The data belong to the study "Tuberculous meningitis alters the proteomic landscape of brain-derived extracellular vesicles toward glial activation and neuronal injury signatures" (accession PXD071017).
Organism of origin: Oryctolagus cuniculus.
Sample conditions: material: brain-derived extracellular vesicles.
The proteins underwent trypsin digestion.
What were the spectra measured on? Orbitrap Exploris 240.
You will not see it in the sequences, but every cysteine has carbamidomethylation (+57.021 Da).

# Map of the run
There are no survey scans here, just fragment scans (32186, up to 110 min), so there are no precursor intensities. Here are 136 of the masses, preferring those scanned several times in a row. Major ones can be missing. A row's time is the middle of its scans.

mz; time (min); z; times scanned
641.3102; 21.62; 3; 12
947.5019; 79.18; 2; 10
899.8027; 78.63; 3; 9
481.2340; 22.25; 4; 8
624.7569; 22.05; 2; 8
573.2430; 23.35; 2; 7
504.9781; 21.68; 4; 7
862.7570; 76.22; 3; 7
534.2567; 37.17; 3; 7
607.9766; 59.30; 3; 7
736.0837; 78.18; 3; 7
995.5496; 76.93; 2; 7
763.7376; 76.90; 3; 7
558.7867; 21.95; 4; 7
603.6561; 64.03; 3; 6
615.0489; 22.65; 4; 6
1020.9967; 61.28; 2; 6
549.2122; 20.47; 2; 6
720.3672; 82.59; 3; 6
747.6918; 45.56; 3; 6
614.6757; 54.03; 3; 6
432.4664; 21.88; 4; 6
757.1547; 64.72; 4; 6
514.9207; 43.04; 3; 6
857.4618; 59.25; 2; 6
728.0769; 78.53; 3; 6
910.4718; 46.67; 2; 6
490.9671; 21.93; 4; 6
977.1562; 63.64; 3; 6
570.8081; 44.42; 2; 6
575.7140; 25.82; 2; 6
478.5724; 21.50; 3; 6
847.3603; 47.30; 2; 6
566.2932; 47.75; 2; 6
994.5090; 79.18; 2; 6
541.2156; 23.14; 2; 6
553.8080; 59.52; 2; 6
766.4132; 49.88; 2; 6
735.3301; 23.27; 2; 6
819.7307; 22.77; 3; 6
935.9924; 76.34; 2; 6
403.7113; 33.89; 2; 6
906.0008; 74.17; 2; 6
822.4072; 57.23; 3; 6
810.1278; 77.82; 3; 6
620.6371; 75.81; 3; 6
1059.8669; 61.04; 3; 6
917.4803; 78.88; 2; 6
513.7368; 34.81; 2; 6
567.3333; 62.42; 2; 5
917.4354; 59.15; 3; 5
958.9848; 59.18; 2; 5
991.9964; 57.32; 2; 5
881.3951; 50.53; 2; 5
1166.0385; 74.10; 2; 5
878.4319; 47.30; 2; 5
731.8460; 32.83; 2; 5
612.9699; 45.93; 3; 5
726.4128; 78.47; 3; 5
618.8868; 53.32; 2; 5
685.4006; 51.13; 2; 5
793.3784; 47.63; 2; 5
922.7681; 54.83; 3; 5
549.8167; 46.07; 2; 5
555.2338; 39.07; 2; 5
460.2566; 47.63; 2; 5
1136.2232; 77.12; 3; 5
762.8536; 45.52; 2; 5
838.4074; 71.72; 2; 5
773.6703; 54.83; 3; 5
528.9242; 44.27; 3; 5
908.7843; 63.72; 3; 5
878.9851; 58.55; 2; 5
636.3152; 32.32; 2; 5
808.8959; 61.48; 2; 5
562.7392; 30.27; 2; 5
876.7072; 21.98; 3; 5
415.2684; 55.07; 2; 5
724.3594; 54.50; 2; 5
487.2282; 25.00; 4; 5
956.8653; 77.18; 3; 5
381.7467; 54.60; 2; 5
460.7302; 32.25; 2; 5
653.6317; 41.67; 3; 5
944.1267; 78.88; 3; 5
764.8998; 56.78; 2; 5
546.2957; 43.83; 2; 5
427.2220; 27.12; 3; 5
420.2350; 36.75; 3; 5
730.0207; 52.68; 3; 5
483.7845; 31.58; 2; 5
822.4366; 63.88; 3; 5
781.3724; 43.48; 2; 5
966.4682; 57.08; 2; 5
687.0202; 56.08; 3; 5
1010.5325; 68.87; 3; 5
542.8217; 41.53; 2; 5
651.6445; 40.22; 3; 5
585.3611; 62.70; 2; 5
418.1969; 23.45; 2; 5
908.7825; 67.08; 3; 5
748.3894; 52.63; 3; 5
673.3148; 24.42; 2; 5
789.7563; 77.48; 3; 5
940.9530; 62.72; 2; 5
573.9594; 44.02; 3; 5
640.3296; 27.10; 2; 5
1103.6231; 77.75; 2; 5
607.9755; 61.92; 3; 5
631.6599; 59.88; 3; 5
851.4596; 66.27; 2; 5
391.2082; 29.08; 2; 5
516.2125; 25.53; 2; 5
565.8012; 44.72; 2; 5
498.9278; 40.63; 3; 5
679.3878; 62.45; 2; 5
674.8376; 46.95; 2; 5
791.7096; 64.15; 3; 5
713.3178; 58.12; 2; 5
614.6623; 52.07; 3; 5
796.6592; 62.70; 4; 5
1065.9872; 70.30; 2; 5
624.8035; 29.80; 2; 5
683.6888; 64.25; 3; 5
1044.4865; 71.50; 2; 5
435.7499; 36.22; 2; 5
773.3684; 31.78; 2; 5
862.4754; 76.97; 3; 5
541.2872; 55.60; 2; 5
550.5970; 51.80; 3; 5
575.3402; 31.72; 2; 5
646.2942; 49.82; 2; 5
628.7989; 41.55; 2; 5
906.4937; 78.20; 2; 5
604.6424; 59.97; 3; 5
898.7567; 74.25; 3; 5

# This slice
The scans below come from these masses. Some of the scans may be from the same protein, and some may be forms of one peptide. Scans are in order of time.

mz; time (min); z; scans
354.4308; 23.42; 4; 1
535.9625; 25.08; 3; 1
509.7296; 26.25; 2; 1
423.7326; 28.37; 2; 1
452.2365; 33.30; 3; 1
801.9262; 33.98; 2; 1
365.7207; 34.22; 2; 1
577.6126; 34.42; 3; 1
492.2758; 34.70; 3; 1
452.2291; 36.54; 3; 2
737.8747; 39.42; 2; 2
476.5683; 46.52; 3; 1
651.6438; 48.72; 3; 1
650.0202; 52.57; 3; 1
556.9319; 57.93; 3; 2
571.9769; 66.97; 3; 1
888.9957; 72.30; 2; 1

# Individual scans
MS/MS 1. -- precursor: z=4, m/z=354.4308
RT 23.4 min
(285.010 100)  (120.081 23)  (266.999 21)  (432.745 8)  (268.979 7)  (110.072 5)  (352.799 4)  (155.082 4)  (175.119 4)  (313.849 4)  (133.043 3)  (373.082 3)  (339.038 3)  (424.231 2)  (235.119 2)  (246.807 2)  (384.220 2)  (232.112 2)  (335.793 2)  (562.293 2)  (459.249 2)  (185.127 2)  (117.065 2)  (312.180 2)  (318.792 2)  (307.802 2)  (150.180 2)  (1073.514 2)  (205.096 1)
Fragment assignments: 175.119 (y1), 384.220 (y6^2), 432.745 (y7^2), 562.293 (y9^2), 205.096 (b2), 424.231 (y7-NH3^2), 110.072 (immonium H), 120.081 (immonium F), 133.043 (immonium C(cam))
Best match: FGSCVPHTTRPR (90%)
From: Discs large MAGUK scaffold protein 3 (DLG3, G1TD43)

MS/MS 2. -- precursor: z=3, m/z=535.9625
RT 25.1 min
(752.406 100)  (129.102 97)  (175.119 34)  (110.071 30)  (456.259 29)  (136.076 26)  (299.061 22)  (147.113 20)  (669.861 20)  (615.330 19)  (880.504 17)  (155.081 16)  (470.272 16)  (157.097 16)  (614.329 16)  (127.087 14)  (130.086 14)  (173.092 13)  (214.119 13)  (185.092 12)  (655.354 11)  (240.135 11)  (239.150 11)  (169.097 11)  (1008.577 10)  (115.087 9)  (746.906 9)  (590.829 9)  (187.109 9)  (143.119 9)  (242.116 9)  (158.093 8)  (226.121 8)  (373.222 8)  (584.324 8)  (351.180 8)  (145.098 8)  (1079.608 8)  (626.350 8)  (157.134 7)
Fragment assignments: 175.119 (y1), 456.259 (y4), 584.324 (y5), 655.354 (y6), 752.406 (y7), 880.504 (y8), 1008.577 (y9), 1079.608 (y10), 590.829 (y11^2), 626.350 (y12^2), 669.861 (y13^2), 746.906 (y15^2), 158.093 (y1-NH3), 615.330 (b13-H2O^2), 143.119 (a2), 127.087 (int. GP-CO), 145.098 (int. AT-CO), 155.081 (int. GP), 157.097 (int. PS-CO), 169.097 (int. PA), 173.092 (int. AT), 185.092 (int. PS), 226.121 (int. QP), 242.116 (int. GPS)
Best match: LGPSATAQKPAQPSPR (99%)
From: Protein phosphatase 1 regulatory subunit 1A (PPP1R1A, P01099)

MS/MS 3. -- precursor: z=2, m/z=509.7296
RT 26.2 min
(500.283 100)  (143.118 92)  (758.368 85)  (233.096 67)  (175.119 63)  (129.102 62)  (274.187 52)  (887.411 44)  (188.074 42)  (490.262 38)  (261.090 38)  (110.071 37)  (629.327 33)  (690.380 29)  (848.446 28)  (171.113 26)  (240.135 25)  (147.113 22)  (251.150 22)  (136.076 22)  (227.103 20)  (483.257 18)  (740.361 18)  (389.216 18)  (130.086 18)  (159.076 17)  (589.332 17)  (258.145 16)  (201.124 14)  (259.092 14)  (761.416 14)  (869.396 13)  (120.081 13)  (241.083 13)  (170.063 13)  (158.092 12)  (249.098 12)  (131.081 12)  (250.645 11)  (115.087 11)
Fragment assignments: 175.119 (y1), 274.187 (y2), 500.283 (y4), 250.645 (y4^2), 629.327 (y5), 758.368 (y6), 887.411 (y7), 261.090 (b2), 158.092 (y1-NH3), 483.257 (y4-NH3), 740.361 (y6-H2O), 869.396 (y7-H2O), 233.096 (a2), 227.103 (int. EP), 241.083 (int. EE-H2O), 259.092 (int. EE)
Best match: MEEEPEVR (99%)
From: Pinin (PNN, G1SGZ7)
Probably co-isolated: GLSATVTGGQK (2+), giving 147.113 (y1), 171.113 (b2), 258.145 (b3), 389.216 (y4), 490.262 (y5), 589.332 (y6), 690.380 (y7), 761.416 (y8), 848.446 (y9)

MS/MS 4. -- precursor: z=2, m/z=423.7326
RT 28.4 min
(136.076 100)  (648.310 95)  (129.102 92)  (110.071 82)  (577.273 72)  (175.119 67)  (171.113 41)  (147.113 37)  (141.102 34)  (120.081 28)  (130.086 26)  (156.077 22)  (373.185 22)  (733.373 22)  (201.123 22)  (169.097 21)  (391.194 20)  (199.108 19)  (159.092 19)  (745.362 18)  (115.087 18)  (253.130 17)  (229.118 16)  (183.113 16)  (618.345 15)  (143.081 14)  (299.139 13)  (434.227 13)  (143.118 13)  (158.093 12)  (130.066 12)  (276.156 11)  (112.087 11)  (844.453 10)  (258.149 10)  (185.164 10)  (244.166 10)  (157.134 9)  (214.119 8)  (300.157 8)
Fragment assignments: 147.113 (y1), 276.156 (y2), 434.227 (y4), 618.345 (y6), 733.373 (y7), 229.118 (b2), 300.157 (b3), 129.102 (y1-H2O), 130.086 (y1-NH3), 201.123 (a2)
Best match: LDALSAEK (99%)
From: Huntingtin-interacting protein 1-related protein (Q6X276)
Probably co-isolated: TPAWTDR (2+), giving 175.119 (y1), 199.108 (b2), 391.194 (y3), 577.273 (y4), 648.310 (y5), 745.362 (y6)

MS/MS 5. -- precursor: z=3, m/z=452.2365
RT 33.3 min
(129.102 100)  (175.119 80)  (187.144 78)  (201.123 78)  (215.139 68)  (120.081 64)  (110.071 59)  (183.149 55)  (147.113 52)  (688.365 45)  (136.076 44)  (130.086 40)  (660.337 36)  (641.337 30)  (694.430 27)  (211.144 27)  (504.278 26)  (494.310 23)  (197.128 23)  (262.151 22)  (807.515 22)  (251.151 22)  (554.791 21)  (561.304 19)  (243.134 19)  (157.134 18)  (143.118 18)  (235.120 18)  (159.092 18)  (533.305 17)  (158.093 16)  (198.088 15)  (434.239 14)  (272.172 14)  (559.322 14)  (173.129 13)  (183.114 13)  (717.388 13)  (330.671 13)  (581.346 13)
Fragment assignments: 175.119 (y1), 262.151 (y2), 504.278 (y4), 641.337 (y5), 158.093 (y1-NH3), 554.791 (y9-H2O^2), 201.123 (a2), 110.071 (immonium H)
Best match: DLELDKHLESR (90%)
From: Protein phosphatase 1B (PPM1B, G1SNZ0)

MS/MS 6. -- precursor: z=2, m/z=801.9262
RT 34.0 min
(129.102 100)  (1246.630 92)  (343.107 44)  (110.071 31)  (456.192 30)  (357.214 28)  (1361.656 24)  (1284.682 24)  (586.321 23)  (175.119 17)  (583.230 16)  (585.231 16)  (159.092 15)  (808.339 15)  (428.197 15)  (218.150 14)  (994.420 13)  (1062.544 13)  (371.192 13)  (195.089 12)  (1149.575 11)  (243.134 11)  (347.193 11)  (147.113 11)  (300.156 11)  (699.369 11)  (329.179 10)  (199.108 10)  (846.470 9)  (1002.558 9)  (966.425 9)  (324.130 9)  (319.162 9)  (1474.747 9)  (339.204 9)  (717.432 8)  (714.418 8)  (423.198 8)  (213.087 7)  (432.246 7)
Fragment assignments: 175.119 (y1), 717.432 (y6), 846.470 (y7), 1062.544 (y9), 1149.575 (y10), 1246.630 (y11), 1361.656 (y12), 1474.747 (y13), 357.214 (b3), 339.204 (b3-H2O)
Best match: KLDPSSEETQTLVR (90%)
From: Elongation factor 1-gamma (EEF1G, P29694)

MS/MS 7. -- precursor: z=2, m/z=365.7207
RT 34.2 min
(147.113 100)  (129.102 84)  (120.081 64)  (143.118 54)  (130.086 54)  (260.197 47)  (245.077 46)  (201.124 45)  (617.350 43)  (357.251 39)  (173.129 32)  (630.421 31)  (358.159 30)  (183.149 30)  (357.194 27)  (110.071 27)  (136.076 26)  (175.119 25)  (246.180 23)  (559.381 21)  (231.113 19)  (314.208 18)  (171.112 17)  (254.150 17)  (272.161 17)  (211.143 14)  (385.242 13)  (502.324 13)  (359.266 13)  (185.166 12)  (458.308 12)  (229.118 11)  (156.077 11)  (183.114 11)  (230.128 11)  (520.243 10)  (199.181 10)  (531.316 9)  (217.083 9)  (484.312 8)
Fragment assignments: no ion series assigned
Best match: none found

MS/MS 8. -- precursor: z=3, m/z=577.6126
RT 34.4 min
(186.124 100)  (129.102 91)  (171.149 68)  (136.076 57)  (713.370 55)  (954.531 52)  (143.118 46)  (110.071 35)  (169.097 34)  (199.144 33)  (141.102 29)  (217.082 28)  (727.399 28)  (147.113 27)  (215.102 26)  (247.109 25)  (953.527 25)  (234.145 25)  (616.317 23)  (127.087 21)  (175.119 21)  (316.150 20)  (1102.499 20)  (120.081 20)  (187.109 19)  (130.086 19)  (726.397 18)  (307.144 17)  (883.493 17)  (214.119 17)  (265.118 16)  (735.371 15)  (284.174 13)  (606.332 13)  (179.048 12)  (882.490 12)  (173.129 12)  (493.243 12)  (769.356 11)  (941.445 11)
Fragment assignments: 147.113 (y1), 234.145 (y2), 1102.499 (y10), 214.119 (b2), 129.102 (y1-H2O), 130.086 (y1-NH3), 186.124 (a2), 316.150 (int. VTD), 110.071 (immonium H)
Best match: NVTDVVNTCHDAGISK isolated at M+1 (80%)
From: RNA-splicing ligase RtcB homolog (RTCB, G1SUU7), if the peptide is right

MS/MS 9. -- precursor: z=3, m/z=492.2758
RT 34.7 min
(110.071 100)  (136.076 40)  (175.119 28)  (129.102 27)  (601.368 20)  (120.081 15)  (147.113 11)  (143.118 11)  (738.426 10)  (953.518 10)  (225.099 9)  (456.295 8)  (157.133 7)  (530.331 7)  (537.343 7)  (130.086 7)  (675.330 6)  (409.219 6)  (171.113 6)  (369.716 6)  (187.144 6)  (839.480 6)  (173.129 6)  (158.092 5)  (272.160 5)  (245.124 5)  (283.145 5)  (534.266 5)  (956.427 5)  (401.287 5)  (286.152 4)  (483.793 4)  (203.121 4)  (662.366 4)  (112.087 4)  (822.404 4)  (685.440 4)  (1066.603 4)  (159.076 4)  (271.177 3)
Fragment assignments: 175.119 (y1), 401.287 (y3), 530.331 (y4), 601.368 (y5), 738.426 (y6), 369.716 (y6^2), 839.480 (y7), 953.518 (y8), 1066.603 (y9), 225.099 (b2), 409.219 (b4), 158.092 (y1-NH3), 271.177 (y2-NH3), 159.076 (int. SA), 272.160 (int. SAL), 110.071 (immonium H), 112.087 (immonium R-NH3)
Best match: HSALINTHAELLR (99%)
From: Huntingtin-interacting protein 1-related protein (Q6X276)

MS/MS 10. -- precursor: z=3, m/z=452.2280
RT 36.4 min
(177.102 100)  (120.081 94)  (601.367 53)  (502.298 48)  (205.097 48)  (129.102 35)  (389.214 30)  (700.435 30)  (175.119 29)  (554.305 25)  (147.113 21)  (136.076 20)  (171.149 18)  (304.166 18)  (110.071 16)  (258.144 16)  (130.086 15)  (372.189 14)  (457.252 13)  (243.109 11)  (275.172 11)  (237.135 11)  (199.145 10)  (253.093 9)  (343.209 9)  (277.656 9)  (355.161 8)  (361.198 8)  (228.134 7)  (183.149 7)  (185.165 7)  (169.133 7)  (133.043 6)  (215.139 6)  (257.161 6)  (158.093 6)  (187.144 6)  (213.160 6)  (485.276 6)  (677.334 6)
Fragment assignments: 175.119 (y1), 457.252 (y5), 554.305 (y6), 277.656 (y6^2), 237.135 (b2), 158.093 (y1-NH3), 110.071 (immonium H), 120.081 (immonium F), 133.043 (immonium C(cam))
Best match: VHVSFCAPGAPGR (90%)
From: Ribonucleoprotein PTB-binding 1 (RAVER2, G1TSK0)
Probably co-isolated: GFVVINQK (2+), giving 147.113 (y1), 205.097 (b2), 275.172 (y2), 304.166 (b3), 389.214 (y3), 502.298 (y4), 601.367 (y5), 700.435 (y6)

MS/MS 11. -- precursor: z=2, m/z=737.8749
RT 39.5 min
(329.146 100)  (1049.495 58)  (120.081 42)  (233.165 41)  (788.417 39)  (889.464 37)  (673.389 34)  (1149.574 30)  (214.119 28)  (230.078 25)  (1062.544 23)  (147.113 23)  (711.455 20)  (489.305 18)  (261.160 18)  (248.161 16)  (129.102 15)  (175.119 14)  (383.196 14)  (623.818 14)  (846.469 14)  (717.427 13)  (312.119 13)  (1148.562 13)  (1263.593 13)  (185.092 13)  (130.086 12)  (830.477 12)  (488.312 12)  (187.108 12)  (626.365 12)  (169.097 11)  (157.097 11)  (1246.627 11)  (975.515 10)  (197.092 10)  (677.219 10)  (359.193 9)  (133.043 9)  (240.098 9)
Compared with scan 6, this peptide measures about 128.10 Da lighter. Recurring here: scan 6's y1, y6, y7, y9, y10 and y11.
Fragment assignments: 175.119 (y1), 717.427 (y6), 846.469 (y7), 975.515 (y8), 1062.544 (y9), 1149.574 (y10), 1246.627 (y11), 623.818 (y11^2)
Best match: LDPSSEETQTLVR (99%)
From: Elongation factor 1-gamma (EEF1G, P29694)

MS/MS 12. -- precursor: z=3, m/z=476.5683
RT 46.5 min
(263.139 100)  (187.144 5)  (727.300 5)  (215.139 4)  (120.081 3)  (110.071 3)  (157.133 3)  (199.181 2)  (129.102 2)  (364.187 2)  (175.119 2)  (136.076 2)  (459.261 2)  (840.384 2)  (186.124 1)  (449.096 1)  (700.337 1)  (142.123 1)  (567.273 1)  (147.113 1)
Fragment assignments: 175.119 (y1), 700.337 (y5), 157.133 (a2), 110.071 (immonium H), 120.081 (immonium F), 136.076 (immonium Y)
Best match: AIQMFHQYSFR (60%)
From: Ribonucleoprotein PTB-binding 1 (RAVER2, G1TSK0), if the peptide is right

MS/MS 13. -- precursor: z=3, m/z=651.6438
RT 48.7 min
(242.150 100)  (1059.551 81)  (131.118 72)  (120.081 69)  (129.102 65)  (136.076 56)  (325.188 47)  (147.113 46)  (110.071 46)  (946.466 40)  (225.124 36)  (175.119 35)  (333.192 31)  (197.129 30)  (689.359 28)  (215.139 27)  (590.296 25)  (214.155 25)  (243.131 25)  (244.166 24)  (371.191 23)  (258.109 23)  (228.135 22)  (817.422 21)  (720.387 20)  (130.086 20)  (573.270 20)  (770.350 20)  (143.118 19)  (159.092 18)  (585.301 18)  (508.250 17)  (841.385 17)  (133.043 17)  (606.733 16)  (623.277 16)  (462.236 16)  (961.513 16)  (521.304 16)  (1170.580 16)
Fragment assignments: 175.119 (y1), 508.250 (y4), 623.277 (y5), 770.350 (y6), 841.385 (y7), 197.129 (b2), 120.081 (immonium F)
Best match: VPDGKPENQFAFN[+0.9840]GEFR (90%)
From: inorganic diphosphatase (PPA2, G1SPZ9)

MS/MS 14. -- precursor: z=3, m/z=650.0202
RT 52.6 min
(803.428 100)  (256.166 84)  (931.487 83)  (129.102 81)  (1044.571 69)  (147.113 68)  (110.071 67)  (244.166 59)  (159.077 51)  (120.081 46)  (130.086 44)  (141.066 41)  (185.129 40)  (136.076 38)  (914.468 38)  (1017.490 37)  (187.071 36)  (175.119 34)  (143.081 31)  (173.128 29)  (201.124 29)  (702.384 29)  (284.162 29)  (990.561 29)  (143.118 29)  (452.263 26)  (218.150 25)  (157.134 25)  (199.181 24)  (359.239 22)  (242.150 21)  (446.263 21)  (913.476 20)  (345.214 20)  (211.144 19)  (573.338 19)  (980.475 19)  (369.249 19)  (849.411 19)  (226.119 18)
Fragment assignments: 147.113 (y1), 980.475 (y8), 129.102 (y1-H2O), 130.086 (y1-NH3), 284.162 (b3-H2O), 110.071 (immonium H)
Best match: STLAALIVAQHVMHSNQK (60%)
From: Ribonucleoprotein PTB-binding 1 (RAVER2, G1TSK0), if the peptide is right

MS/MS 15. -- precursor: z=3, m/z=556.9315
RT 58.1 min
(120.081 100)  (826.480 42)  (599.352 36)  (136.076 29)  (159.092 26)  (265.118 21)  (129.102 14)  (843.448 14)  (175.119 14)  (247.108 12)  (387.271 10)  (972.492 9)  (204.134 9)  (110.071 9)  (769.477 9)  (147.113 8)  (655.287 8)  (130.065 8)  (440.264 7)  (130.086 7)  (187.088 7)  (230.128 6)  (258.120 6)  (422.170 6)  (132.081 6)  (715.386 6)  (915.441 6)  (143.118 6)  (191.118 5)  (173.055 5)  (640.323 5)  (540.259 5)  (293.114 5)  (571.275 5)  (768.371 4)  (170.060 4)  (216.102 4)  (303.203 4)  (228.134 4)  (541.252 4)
Fragment assignments: 147.113 (y1), 204.134 (y2), 303.203 (y3), 440.264 (y4), 715.386 (y6), 843.448 (y8), 972.492 (y9), 293.114 (b2), 129.102 (y1-H2O), 130.086 (y1-NH3), 571.275 (y10-NH3^2), 422.170 (b3-H2O), 265.118 (a2), 110.071 (immonium H), 120.081 (immonium F), 136.076 (immonium Y), 159.092 (immonium W)
Best match: EYFAWEGAFQHVGK (99%)
From: Elongation factor 1-gamma (EEF1G, P29694)

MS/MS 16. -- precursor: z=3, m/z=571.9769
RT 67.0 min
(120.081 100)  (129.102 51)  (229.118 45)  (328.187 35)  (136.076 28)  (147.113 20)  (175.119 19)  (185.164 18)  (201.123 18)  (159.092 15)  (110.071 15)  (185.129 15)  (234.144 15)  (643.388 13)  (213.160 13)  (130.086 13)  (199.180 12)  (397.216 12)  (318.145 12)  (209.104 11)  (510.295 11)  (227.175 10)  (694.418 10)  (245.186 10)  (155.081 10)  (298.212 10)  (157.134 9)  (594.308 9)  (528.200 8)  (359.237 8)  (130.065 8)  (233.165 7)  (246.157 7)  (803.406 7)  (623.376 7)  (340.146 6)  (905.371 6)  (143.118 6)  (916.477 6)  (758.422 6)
Fragment assignments: 147.113 (y1), 594.308 (y4), 129.102 (y1-H2O), 130.086 (y1-NH3), 318.145 (int. PGY), 120.081 (immonium F), 136.076 (immonium Y), 159.092 (immonium W)
Best match: FKPGYLEATLNWFK (60%)
From: inorganic diphosphatase (PPA2, G1SPZ9), if the peptide is right
Probably co-isolated: AHMGMFTELAILYSK (3+), giving 209.104 (b2), 234.144 (y2), 340.146 (b3), 510.295 (y4), 623.376 (y5), 694.418 (y6)

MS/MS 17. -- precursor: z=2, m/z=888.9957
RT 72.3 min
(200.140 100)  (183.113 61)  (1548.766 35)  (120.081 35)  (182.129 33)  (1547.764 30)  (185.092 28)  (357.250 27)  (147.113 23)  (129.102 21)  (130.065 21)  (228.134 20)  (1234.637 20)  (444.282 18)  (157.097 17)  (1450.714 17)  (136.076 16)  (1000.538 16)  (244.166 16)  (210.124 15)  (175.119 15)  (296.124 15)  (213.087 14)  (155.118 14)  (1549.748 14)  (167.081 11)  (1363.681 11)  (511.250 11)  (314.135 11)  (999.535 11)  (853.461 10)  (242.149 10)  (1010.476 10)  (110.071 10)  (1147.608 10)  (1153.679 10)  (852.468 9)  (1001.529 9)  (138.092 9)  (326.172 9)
Fragment assignments: 147.113 (y1), 244.166 (y2), 213.087 (b2), 326.172 (b3), 511.250 (b5), 129.102 (y1-H2O), 185.092 (a2)
Best match: DPLQGILQLGQELQPK (90%)
From: Huntingtin-interacting protein 1-related protein (Q6X276)

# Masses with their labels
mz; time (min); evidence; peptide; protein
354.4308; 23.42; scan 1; FGSCVPHTTRPR; DLG3
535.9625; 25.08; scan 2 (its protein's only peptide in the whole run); LGPSATAQKPAQPSPR; PPP1R1A (rests on one peptide)
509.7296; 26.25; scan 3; MEEEPEVR; PNN
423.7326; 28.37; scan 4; LDALSAEK; Huntingtin-interacting protein 1-related protein (Q6X276)
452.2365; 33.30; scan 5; DLELDKHLESR; PPM1B
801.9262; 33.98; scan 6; KLDPSSEETQTLVR; EEF1G
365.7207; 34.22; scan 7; unknown; -
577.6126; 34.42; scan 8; NVTDVVNTCHDAGISK isolated at M+1 (uncertain); RTCB, if the peptide is right
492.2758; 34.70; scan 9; HSALINTHAELLR; Huntingtin-interacting protein 1-related protein (Q6X276)
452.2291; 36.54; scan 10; VHVSFCAPGAPGR; RAVER2
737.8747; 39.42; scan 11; LDPSSEETQTLVR; EEF1G
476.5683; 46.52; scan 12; AIQMFHQYSFR (uncertain); RAVER2, if the peptide is right
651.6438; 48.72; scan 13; VPDGKPENQFAFN[+0.9840]GEFR; PPA2
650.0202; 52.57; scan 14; STLAALIVAQHVMHSNQK (uncertain); RAVER2, if the peptide is right
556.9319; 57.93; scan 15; EYFAWEGAFQHVGK; EEF1G
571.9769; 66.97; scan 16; FKPGYLEATLNWFK (uncertain); PPA2, if the peptide is right
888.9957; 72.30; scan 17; DPLQGILQLGQELQPK; Huntingtin-interacting protein 1-related protein (Q6X276)

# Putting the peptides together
- Scans 4, 9 and 17: 3 peptides of Huntingtin-interacting protein 1-related protein (Q6X276). These scans cover residues 454-466, 549-556 and 755-770 of its 1068 residues.
- Scans 6, 11 and 15: 3 peptides of Elongation factor 1-gamma (EEF1G, P29694). These scans cover residues 401-428 of its 437 residues.